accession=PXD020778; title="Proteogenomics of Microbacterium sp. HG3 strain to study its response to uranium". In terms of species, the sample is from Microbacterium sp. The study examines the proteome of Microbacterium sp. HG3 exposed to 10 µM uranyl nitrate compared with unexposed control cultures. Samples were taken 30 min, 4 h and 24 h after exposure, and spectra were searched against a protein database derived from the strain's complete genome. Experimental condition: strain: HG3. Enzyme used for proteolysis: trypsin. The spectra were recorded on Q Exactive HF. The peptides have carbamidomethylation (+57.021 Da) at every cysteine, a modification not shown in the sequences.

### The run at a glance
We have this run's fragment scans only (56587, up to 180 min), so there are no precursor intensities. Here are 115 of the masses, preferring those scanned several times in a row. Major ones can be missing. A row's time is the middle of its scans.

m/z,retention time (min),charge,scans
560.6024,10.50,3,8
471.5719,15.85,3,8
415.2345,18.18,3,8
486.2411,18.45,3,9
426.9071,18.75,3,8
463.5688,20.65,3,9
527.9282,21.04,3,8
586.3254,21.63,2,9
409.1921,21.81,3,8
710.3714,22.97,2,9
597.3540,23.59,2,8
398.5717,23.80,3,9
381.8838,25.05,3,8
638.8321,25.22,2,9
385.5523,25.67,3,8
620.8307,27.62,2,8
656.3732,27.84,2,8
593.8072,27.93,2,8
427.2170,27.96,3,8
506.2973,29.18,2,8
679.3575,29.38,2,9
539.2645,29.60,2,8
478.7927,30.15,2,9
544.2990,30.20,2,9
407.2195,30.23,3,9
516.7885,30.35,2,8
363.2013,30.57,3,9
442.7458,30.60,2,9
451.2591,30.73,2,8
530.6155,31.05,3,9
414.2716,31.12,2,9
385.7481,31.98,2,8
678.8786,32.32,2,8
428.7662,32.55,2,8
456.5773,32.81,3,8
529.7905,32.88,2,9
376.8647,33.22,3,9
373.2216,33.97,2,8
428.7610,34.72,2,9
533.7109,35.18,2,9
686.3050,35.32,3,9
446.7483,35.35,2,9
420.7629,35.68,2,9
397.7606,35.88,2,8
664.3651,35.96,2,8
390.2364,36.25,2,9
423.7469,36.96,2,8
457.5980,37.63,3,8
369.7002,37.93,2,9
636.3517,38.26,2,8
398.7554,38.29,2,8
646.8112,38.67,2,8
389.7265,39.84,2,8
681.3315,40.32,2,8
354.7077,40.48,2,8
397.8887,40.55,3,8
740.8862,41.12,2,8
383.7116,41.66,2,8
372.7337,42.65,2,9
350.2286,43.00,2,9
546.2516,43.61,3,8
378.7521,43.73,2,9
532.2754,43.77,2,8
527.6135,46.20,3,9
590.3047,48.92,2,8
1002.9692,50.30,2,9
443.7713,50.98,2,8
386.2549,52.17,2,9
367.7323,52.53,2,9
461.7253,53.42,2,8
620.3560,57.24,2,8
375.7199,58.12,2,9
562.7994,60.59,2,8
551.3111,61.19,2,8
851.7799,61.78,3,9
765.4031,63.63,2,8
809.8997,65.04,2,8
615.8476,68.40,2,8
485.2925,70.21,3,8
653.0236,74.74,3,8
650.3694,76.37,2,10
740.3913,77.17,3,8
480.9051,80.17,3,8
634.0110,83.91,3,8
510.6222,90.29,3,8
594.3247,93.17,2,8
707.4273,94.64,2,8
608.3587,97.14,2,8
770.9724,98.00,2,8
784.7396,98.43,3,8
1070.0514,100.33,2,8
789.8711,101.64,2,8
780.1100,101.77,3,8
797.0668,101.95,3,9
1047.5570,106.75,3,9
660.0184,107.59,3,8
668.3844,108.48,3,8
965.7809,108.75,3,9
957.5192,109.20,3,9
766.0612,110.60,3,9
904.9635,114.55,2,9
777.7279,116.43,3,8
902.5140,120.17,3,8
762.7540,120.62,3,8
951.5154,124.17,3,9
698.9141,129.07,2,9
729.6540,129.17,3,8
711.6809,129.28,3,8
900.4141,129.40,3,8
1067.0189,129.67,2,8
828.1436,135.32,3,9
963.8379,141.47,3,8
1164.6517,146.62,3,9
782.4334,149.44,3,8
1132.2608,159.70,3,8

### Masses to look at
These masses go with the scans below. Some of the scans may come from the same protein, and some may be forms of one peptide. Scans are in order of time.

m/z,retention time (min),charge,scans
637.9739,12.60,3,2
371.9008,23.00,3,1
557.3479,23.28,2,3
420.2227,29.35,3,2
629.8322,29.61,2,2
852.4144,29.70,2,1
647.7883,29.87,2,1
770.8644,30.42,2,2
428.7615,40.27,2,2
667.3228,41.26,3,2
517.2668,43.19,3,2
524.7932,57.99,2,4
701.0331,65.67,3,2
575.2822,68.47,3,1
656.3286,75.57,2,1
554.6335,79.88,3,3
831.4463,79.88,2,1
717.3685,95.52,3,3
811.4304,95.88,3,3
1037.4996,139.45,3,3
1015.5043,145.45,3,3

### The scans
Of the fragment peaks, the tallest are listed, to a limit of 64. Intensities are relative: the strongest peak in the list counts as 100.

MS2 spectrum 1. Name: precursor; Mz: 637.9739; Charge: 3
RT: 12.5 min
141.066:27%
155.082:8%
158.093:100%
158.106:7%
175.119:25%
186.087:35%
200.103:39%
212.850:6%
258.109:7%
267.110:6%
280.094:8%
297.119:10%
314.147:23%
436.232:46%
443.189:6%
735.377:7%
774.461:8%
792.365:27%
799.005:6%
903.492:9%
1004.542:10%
Marked peaks: 175.119 = y1 +R, 436.232 = y3 +NF, 792.365 = y7, 186.087 = b2 +NA, 314.147 = b3 +Q, 443.189 = b4 +E, 297.119 = b3-NH3, 158.093 = a2, 200.103 = internal AQ, 258.109 = internal QE, 267.110 = internal HE
Top hit: NAQEAHEAIRPSGDNFR, probable, 90%

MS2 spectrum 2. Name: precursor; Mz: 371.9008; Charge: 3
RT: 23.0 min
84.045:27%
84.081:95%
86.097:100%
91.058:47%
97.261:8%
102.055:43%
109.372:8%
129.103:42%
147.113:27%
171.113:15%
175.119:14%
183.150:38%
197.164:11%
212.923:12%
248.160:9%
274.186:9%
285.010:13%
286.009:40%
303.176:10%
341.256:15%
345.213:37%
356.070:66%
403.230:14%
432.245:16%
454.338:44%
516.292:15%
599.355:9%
Marked peaks: 147.113 = y1 +K, 248.160 = y2 +T, 345.213 = y3 +P, 432.245 = y4 +S, 341.256 = b3 +KLV, 454.338 = b4 +I, 129.103 = y1-H2O, 84.045 = E-H2O immonium, 84.081 = K-NH3 immonium, 86.097 = L/I immonium, 102.055 = E immonium
Top hit: KLVIVESPTK, secure, 99%

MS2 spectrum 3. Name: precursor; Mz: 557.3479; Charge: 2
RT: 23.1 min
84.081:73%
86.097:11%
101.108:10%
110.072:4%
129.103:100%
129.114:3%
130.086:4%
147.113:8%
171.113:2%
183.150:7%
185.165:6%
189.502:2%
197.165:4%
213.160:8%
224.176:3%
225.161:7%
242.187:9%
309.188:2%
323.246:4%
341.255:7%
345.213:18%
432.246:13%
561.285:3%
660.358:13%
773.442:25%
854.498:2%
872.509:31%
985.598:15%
The same neutral mass as scan 2, in a different charge state and at about the same time. Shared peaks include scan 2's b3, y1, y3 and y4.
Marked peaks: 147.113 = y1 +K, 345.213 = y3 +PT, 432.246 = y4 +S, 561.285 = y5 +E, 660.358 = y6 +V, 773.442 = y7 +I, 872.509 = y8 +V, 985.598 = y9 +L, 242.187 = b2 +KL, 341.255 = b3 +V, 129.103 = y1-H2O, 130.086 = y1-NH3, 854.498 = y8-H2O, 224.176 = b2-H2O, 225.161 = b2-NH3, 323.246 = b3-H2O, 101.108 = a1, 185.165 = internal LV-CO, 213.160 = internal LV, 84.081 = K-NH3 immonium, 86.097 = L/I immonium
Top hit: KLVIVESPTK, secure, 99%

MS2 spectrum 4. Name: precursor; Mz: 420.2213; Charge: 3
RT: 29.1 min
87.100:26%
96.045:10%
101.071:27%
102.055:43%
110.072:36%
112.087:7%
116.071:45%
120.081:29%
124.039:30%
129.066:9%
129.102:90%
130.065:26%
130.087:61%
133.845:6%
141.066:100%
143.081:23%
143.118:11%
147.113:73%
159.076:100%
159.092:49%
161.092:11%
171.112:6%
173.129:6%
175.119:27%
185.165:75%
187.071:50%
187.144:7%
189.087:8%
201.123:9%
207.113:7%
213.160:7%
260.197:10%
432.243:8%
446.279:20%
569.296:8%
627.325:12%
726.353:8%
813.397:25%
Marked peaks: 147.113 = y1 +K, 260.197 = y2 +L, 446.279 = y3 +W, 187.071 = b2 +GE, 129.102 = y1-H2O, 130.087 = y1-NH3, 159.076 = a2, 101.071 = Q immonium, 102.055 = E immonium, 112.087 = R-NH3 immonium, 159.092 = W immonium
Top hit: GEQNRVEWLK, probable, 90%

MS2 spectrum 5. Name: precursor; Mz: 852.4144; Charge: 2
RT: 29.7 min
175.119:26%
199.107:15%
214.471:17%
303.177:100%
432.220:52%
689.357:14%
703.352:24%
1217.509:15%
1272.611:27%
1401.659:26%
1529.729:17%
Marked peaks: 175.119 = y1 +R, 303.177 = y2 +Q, 432.220 = y3 +E, 703.352 = y5 +RD, 199.107 = b2 +TP, 1272.611 = b12, 1401.659 = b13 +E, 1529.729 = b14 +Q
Top hit: TPASLSSELDRDEQR, probable, 90%

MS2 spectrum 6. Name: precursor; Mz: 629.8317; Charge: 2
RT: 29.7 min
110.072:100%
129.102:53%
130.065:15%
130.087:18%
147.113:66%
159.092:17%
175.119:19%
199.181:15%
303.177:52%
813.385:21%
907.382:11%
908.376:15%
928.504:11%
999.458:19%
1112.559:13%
Marked peaks: 147.113 = y1 +K, 813.385 = b7, 999.458 = b8 +W, 1112.559 = b9 +L, 129.102 = y1-H2O, 130.087 = y1-NH3, 159.092 = W immonium
Top hit: GEQNRVEWLK, probable, 90%

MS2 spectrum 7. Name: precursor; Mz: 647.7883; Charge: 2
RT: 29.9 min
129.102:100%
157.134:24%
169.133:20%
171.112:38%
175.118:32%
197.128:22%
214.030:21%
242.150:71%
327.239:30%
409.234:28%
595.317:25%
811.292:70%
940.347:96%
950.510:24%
Marked peaks: 175.118 = y1 +R, 811.292 = y6, 940.347 = y7 +E, 171.112 = b2 +LG, 242.150 = b3 +A
Top hit: LGAIEGQMCCR, secure, 99%

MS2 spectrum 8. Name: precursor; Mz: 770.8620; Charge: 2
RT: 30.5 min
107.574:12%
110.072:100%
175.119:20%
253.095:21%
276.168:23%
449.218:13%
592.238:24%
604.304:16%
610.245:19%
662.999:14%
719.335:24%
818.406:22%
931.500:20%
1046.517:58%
Marked peaks: 175.119 = y1 +R, 276.168 = y2 +T, 604.304 = y5 +AQE, 719.335 = y6 +D, 818.406 = y7 +V, 931.500 = y8 +L, 1046.517 = y9 +D, 610.245 = b5, 592.238 = b5-H2O, 253.095 = internal DH, 110.072 = H immonium
Top hit: ELDHDLVDAQETR, probable, 90%

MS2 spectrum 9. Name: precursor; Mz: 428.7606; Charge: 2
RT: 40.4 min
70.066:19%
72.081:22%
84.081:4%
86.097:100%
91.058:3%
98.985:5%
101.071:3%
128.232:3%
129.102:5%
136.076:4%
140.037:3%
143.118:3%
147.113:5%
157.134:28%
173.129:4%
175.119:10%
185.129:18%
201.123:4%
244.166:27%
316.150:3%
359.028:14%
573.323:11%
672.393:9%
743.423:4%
Marked peaks: 147.113 = y1 +K, 244.166 = y2 +P, 573.323 = y5 +TDL, 672.393 = y6 +V, 743.423 = y7 +A, 185.129 = b2 +LA, 129.102 = y1-H2O, 157.134 = a2, 173.129 = internal VT-CO, 201.123 = internal VT, 316.150 = internal VTD, 70.066 = P immonium, 72.081 = V immonium, 84.081 = K-NH3 immonium, 86.097 = L/I immonium
Top hit: LAVTDLPK, secure, 99%

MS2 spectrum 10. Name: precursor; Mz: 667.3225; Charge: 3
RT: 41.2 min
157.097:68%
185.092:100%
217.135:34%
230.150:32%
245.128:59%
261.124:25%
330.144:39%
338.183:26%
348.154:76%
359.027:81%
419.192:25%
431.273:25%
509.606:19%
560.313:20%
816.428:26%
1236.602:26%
Marked peaks: 431.273 = y4, 560.313 = y5 +E, 816.428 = y7 +QQ, 1236.602 = y11, 185.092 = b2 +SP, 348.154 = b3 +Y, 419.192 = b4 +A, 330.144 = b3-H2O, 157.097 = a2, 217.135 = internal PF-CO, 245.128 = internal PF, 261.124 = internal PY
Top hit: SPYAPFTTSTMQQEAGRK, probable, 90%

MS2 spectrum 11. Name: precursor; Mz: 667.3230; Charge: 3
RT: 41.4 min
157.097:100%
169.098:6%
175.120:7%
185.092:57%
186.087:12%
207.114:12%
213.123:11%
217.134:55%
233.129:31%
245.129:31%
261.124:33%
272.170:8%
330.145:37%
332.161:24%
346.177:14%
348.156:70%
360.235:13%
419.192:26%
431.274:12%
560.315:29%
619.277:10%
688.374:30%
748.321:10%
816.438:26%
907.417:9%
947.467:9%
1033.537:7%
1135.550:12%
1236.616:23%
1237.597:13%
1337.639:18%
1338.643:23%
The same precursor as scan 10 and at about the same time. Recurring here: scan 10's b2, b3, b4, y4, y5 and y7.
Marked peaks: 360.235 = y3 +GRK, 431.274 = y4 +A, 560.315 = y5 +E, 688.374 = y6 +Q, 816.438 = y7 +Q, 947.467 = y8 +M, 1135.550 = y10 +ST, 1337.639 = y12 +TT, 185.092 = b2 +SP, 348.156 = b3 +Y, 419.192 = b4 +A, 330.145 = b3-H2O, 157.097 = a2, 169.098 = internal AP, 217.134 = internal PF-CO, 233.129 = internal PY-CO, 245.129 = internal PF, 261.124 = internal PY, 332.161 = internal PYA, 346.177 = internal PFT, 1338.643 = y12 iso1
Top hit: SPYAPFTTSTMQQEAGRK, secure, 99%

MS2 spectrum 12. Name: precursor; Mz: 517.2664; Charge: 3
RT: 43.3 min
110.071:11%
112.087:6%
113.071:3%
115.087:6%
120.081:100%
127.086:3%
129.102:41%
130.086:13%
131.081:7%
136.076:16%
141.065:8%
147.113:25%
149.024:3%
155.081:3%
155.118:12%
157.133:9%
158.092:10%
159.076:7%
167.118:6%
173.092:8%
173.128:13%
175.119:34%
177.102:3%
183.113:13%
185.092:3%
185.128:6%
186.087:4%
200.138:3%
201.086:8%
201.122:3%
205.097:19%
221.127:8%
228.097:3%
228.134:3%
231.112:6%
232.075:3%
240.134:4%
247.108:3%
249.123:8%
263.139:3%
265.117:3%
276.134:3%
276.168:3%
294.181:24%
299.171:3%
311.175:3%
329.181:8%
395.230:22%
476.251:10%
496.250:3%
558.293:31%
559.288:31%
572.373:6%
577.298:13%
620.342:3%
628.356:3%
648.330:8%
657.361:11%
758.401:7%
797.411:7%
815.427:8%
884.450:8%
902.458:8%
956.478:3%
Marked peaks: 147.113 = y1 +K, 294.181 = y2 +F, 395.230 = y3 +T, 558.293 = y4 +Y, 657.361 = y5 +V, 758.401 = y6 +T, 815.427 = y7 +G, 902.458 = y8 +S, 200.138 = b2 +KA, 329.181 = b3 +E, 476.251 = b4 +F, 577.298 = b5 +T, 648.330 = b6 +A, 129.102 = y1-H2O, 130.086 = y1-NH3, 276.168 = y2-H2O, 797.411 = y7-H2O, 884.450 = y8-H2O, 956.478 = y9-NH3, 183.113 = b2-NH3, 311.175 = b3-H2O, 559.288 = b5-H2O, 620.342 = a6, 131.081 = internal AS-CO, 141.065 = internal AS-H2O, 155.081 = internal TA-H2O, 159.076 = internal AS, 173.092 = internal TA, 173.128 = internal TV-CO, 201.086 = internal AE, 201.122 = internal TV, 221.127 = internal FT-CO, 231.112 = internal FT-H2O, 247.108 = internal YT-H2O, 249.123 = internal FT, 263.139 = internal VY, 265.117 = internal YT, 120.081 = F immonium, 136.076 = Y immonium
Top hit: KAEFTASGTVYTFK, secure, 99%

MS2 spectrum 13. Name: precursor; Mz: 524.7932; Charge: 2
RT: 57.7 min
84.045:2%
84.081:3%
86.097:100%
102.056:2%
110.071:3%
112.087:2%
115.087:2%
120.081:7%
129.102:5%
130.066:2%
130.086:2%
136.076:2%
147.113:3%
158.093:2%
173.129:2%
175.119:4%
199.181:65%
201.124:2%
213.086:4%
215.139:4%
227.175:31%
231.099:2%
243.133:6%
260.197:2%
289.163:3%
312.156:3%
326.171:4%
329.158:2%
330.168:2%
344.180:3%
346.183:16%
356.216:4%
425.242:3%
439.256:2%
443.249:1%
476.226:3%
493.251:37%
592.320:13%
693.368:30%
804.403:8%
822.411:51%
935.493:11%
Marked peaks: 175.119 = y1 +R, 289.163 = y3 +GG, 346.183 = y4 +G, 493.251 = y5 +F, 592.320 = y6 +V, 693.368 = y7 +T, 822.411 = y8 +E, 935.493 = y9 +L, 227.175 = b2 +IL, 356.216 = b3 +E, 158.093 = y1-NH3, 329.158 = y4-NH3, 476.226 = y5-NH3, 804.403 = y8-H2O, 439.256 = b4-H2O, 199.181 = a2, 173.129 = internal TV-CO, 201.124 = internal TV, 213.086 = internal ET-H2O, 215.139 = internal LE-CO, 231.099 = internal ET, 243.133 = internal LE, 312.156 = internal ETV-H2O, 326.171 = internal LET-H2O, 330.168 = internal ETV, 344.180 = internal LET, 443.249 = internal LETV, 84.045 = E-H2O immonium, 86.097 = L/I immonium, 102.056 = E immonium, 112.087 = R-NH3 immonium, 120.081 = F immonium
Top hit: ILETVFGGGR, secure, 99%

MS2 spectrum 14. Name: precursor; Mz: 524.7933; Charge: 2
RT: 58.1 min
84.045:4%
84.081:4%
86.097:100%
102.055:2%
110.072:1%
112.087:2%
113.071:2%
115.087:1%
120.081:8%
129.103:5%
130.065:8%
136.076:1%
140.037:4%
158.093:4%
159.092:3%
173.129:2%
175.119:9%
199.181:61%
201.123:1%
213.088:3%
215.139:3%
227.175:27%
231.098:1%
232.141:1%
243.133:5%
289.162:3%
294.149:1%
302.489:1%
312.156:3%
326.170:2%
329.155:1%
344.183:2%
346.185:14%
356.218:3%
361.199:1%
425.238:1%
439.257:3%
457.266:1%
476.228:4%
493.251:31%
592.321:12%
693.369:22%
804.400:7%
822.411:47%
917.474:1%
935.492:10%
The same precursor as scan 13 and at about the same time. Shared peaks include scan 13's y1, y3, y4, y5, y6, y7, y8 and y9.
Marked peaks: 175.119 = y1 +R, 232.141 = y2 +G, 289.162 = y3 +G, 346.185 = y4 +G, 493.251 = y5 +F, 592.321 = y6 +V, 693.369 = y7 +T, 822.411 = y8 +E, 935.492 = y9 +L, 227.175 = b2 +IL, 356.218 = b3 +E, 457.266 = b4 +T, 158.093 = y1-NH3, 329.155 = y4-NH3, 476.228 = y5-NH3, 804.400 = y8-H2O, 439.257 = b4-H2O, 199.181 = a2, 173.129 = internal TV-CO, 201.123 = internal TV, 213.088 = internal ET-H2O, 215.139 = internal LE-CO, 231.098 = internal ET, 243.133 = internal LE, 326.170 = internal LET-H2O, 344.183 = internal LET, 84.045 = E-H2O immonium, 86.097 = L/I immonium, 102.055 = E immonium, 112.087 = R-NH3 immonium, 120.081 = F immonium
Top hit: ILETVFGGGR, secure, 99%

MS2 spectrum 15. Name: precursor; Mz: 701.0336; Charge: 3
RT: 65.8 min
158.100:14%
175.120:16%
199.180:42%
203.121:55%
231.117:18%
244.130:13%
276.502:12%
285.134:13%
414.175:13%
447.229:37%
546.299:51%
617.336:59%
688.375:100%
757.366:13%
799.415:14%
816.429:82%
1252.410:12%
Marked peaks: 175.120 = y1 +R, 447.229 = y4 +GNT, 546.299 = y5 +V, 617.336 = y6 +A, 688.375 = y7 +A, 816.429 = y8 +Q, 231.117 = b2 +MV, 757.366 = b6, 799.415 = y8-NH3, 203.121 = a2, 244.130 = internal KD, 285.134 = internal FH, 414.175 = internal FHE
Top hit: MVFHEITKDAIQAAVGNTR, probable, 90%

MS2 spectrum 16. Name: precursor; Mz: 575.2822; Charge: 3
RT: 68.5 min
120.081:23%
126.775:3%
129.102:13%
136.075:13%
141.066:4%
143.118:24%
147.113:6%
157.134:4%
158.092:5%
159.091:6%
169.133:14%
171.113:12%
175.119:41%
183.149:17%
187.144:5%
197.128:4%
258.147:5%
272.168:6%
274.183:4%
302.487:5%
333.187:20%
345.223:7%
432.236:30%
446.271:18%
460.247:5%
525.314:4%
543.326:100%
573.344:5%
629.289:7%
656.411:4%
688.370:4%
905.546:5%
Marked peaks: none
Top hit: unassigned

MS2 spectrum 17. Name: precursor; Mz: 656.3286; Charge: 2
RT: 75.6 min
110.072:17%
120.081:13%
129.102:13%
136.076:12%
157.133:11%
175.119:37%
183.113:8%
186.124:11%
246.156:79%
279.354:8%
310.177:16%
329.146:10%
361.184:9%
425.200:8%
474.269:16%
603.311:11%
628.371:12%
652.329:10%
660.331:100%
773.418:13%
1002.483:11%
Marked peaks: 175.119 = y1 +R, 246.156 = y2 +A, 361.184 = y3 +D, 474.269 = y4 +I, 603.311 = y5 +E, 660.331 = y6 +G, 773.418 = y7 +L, 1002.483 = y9 +DN, 310.177 = b3 +(pyro)-QVV, 425.200 = b4 +D, 652.329 = b6 +NL, 183.113 = a2, 329.146 = internal VDN
Top hit: (pyro)-QVVDNLGEIDAR, secure, 99%

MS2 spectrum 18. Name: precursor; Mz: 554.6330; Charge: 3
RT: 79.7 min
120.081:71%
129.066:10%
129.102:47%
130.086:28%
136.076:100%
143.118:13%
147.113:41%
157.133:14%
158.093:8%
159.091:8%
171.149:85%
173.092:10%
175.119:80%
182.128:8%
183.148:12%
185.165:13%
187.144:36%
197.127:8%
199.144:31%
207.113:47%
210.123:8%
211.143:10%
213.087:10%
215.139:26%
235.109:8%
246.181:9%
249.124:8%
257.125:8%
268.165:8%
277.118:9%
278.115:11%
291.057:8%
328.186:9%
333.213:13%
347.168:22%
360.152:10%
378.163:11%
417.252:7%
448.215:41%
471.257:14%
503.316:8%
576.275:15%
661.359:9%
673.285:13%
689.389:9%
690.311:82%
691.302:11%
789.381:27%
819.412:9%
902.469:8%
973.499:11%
Marked peaks: 175.119 = y1 +R, 347.168 = y3 +GD, 448.215 = y4 +T, 576.275 = y5 +Q, 690.311 = y6 +N, 789.381 = y7 +V, 902.469 = y8 +L, 973.499 = y9 +A, 199.144 = b2 +VV, 689.389 = b6, 158.093 = y1-NH3, 673.285 = y6-NH3, 171.149 = a2, 187.144 = internal TL-CO, 197.127 = internal TL-H2O, 215.139 = internal TL, 249.124 = internal FE-CO, 277.118 = internal FE, 360.152 = internal FET-H2O, 378.163 = internal FET, 120.081 = F immonium
Top hit: VVFETLALVNQTGDR, secure, 99%

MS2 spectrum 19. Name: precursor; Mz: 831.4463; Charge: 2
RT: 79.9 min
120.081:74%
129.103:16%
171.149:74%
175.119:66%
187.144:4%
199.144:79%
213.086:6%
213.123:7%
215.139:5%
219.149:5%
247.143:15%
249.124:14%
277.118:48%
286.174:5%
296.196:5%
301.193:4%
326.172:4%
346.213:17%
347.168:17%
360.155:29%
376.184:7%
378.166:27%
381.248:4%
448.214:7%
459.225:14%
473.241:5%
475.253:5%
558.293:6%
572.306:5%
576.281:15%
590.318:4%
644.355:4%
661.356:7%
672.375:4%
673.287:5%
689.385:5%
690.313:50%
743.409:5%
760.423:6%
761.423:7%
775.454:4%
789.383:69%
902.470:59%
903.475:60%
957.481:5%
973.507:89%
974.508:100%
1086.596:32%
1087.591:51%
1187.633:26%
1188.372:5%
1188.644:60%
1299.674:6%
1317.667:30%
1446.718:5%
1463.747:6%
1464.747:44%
Same neutral mass as scan 18, in a different charge state and at about the same time. Shared peaks include scan 18's y1, y3, y4, y5, y6, y7, y8 and y9.
Marked peaks: 175.119 = y1 +R, 347.168 = y3 +GD, 448.214 = y4 +T, 576.281 = y5 +Q, 690.313 = y6 +N, 789.383 = y7 +V, 902.470 = y8 +L, 973.507 = y9 +A, 1086.596 = y10 +L, 1187.633 = y11 +T, 1463.747 = y13 +FE, 199.144 = b2 +VV, 346.213 = b3 +F, 475.253 = b4 +E, 689.385 = b6 +TL, 760.423 = b7 +A, 673.287 = y6-NH3, 1446.718 = y13-NH3, 558.293 = b5-H2O, 171.149 = a2, 187.144 = internal TL-CO, 215.139 = internal TL, 219.149 = internal VF-CO, 247.143 = internal VF, 249.124 = internal FE-CO, 277.118 = internal FE, 286.174 = internal TLA, 360.155 = internal FET-H2O, 376.184 = internal VFE, 378.166 = internal FET, 120.081 = F immonium, 903.475 = y8 iso1, 974.508 = y9 iso1
Top hit: VVFETLALVNQTGDR, secure, 99%

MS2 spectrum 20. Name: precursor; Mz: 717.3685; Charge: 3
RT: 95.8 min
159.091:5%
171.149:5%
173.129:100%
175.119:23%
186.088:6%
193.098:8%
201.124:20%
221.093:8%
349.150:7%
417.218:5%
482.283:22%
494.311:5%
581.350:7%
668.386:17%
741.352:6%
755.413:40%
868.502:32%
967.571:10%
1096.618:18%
Marked peaks: 175.119 = y1 +R, 482.283 = y4 +GHI, 581.350 = y5 +V, 668.386 = y6 +S, 755.413 = y7 +S, 868.502 = y8 +L, 967.571 = y9 +V, 1096.618 = y10 +E, 201.124 = b2 +SI, 173.129 = a2, 186.088 = internal QG, 193.098 = internal GY-CO, 221.093 = internal GY, 349.150 = internal QGY
Top hit: SIQGYLGDGYEVLSSVGHIR, probable, 90%

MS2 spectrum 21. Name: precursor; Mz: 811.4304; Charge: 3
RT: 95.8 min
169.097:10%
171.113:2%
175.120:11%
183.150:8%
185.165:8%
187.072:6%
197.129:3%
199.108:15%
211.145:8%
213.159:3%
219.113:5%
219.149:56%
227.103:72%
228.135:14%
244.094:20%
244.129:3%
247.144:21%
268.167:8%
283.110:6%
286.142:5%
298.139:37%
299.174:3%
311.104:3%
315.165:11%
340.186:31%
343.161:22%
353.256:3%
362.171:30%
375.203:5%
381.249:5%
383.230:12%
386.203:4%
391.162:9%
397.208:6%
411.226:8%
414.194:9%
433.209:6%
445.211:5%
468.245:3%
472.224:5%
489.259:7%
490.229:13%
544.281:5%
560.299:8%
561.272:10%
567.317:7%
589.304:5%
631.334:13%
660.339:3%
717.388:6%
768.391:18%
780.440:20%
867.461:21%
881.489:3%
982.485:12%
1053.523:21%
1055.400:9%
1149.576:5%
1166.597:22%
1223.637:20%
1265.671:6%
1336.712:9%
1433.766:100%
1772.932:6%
Marked peaks: 175.120 = y1 +R, 489.259 = y3 +WQ, 560.299 = y4 +A, 631.334 = y5 +A, 768.391 = y6 +H, 867.461 = y7 +V, 982.485 = y8 +D, 1053.523 = y9 +A, 1166.597 = y10 +L, 1223.637 = y11 +G, 1336.712 = y12 +L, 1433.766 = y13 +P, 717.388 = y13(2+), 1772.932 = y16 +PEI, 247.144 = b2 +FV, 362.171 = b3 +D, 433.209 = b4 +A, 490.229 = b5 +G, 589.304 = b6 +V, 660.339 = b7 +A, 1149.576 = y10-NH3, 472.224 = b5-H2O, 219.149 = a2, 169.097 = internal AP, 171.113 = internal VA, 183.150 = internal IP-CO, 187.072 = internal DA, 199.108 = internal PE-CO, 211.145 = internal IP, 227.103 = internal PE, 228.135 = internal AGV, 244.094 = internal DAG, 268.167 = internal VAP, 286.142 = internal VDA, 298.139 = internal APE, 299.174 = internal AGVA, 340.186 = internal PEI, 343.161 = internal VDAG, 381.249 = internal IPLG, 397.208 = internal VAPE, 411.226 = internal APEI, 567.317 = internal PLGLAD
Top hit: FVDAGVAPEIPLGLADVHAAWQR, secure, 99%
Likely co-fragmented peptide: M(ox)YSEEGNLDIVGNNTPTFFLR (3+), giving 311.104 = b2, 780.440 = y6, 881.489 = y7, 1055.400 = b9, 1265.671 = y11

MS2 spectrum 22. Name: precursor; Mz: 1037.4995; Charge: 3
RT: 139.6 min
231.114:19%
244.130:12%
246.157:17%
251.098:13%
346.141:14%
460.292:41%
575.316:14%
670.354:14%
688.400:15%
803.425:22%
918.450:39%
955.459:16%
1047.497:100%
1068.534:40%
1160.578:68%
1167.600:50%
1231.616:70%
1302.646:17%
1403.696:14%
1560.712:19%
Marked peaks: 246.157 = y2 +AR, 460.292 = y4 +TI, 575.316 = y5 +D, 688.400 = y6 +L, 803.425 = y7 +D, 918.450 = y8 +D, 1047.497 = y9 +E, 1160.578 = y10 +L, 1231.616 = y11 +A, 1302.646 = y12 +A, 1403.696 = y13 +T, 955.459 = b8, 1068.534 = b9 +L, 1167.600 = b10 +V, 1560.712 = b13 +DYD, 244.130 = internal TAA
Top hit: LLEEHFADLVDYDFTAALEDDLDTIAR, secure, 99%

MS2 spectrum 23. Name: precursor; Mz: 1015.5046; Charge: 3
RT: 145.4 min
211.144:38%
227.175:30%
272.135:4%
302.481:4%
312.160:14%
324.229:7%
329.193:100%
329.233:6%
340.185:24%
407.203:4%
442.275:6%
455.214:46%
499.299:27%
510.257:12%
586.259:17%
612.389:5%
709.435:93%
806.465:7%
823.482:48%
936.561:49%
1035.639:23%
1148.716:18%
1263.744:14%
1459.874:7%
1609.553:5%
Marked peaks: none
Top hit: none found

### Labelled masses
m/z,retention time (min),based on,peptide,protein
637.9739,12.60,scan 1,NAQEAHEAIRPSGDNFR,DNA topoisomerase 1 (A0A4Y4B4J7)
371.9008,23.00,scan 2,KLVIVESPTK,DNA topoisomerase 1 (A0A4Y4B4J7)
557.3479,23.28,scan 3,KLVIVESPTK,DNA topoisomerase 1 (A0A4Y4B4J7)
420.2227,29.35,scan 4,GEQNRVEWLK,DNA topoisomerase 1 (A0A4Y4B4J7)
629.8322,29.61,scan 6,GEQNRVEWLK,DNA topoisomerase 1 (A0A4Y4B4J7)
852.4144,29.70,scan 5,TPASLSSELDRDEQR,DNA topoisomerase 1 (A0A4Y4B4J7)
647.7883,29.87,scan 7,LGAIEGQMCCR,HTH cro/C1-type domain-containing protein (A0A4Y4B4X3)
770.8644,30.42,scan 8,ELDHDLVDAQETR,DNA topoisomerase 1 (A0A4Y4B4J7)
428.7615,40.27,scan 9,LAVTDLPK,-
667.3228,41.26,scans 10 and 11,SPYAPFTTSTMQQEAGRK,DNA topoisomerase 1 (A0A4Y4B4J7)
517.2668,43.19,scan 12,KAEFTASGTVYTFK,DNA topoisomerase 1 (A0A4Y4B4J7)
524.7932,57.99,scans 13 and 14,ILETVFGGGR,-
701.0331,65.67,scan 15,MVFHEITKDAIQAAVGNTR,DNA topoisomerase 1 (A0A4Y4B4J7)
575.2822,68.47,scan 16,unknown,-
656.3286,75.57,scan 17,(pyro)-QVVDNLGEIDAR,DNA topoisomerase 1 (A0A4Y4B4J7)
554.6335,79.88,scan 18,VVFETLALVNQTGDR,-
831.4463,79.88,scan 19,VVFETLALVNQTGDR,-
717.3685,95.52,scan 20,SIQGYLGDGYEVLSSVGHIR,DNA topoisomerase 1 (A0A4Y4B4J7)
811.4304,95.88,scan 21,FVDAGVAPEIPLGLADVHAAWQR,-
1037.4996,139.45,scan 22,LLEEHFADLVDYDFTAALEDDLDTIAR,DNA topoisomerase 1 (A0A4Y4B4J7)
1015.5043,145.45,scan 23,unknown,-

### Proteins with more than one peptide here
- Scans 1, 2, 3, 4, 5, 6, 8, 10, 11, 12, 15, 17, 20 and 22: 11 peptides of DNA topoisomerase 1 (topA_1, A0A4Y4B4J7, Microbacterium maritypicum). These scans cover residues 6-15, 18-37, 121-152, 279-296, 361-392, 426-439, 543-579 and 593-604 of its 953 residues.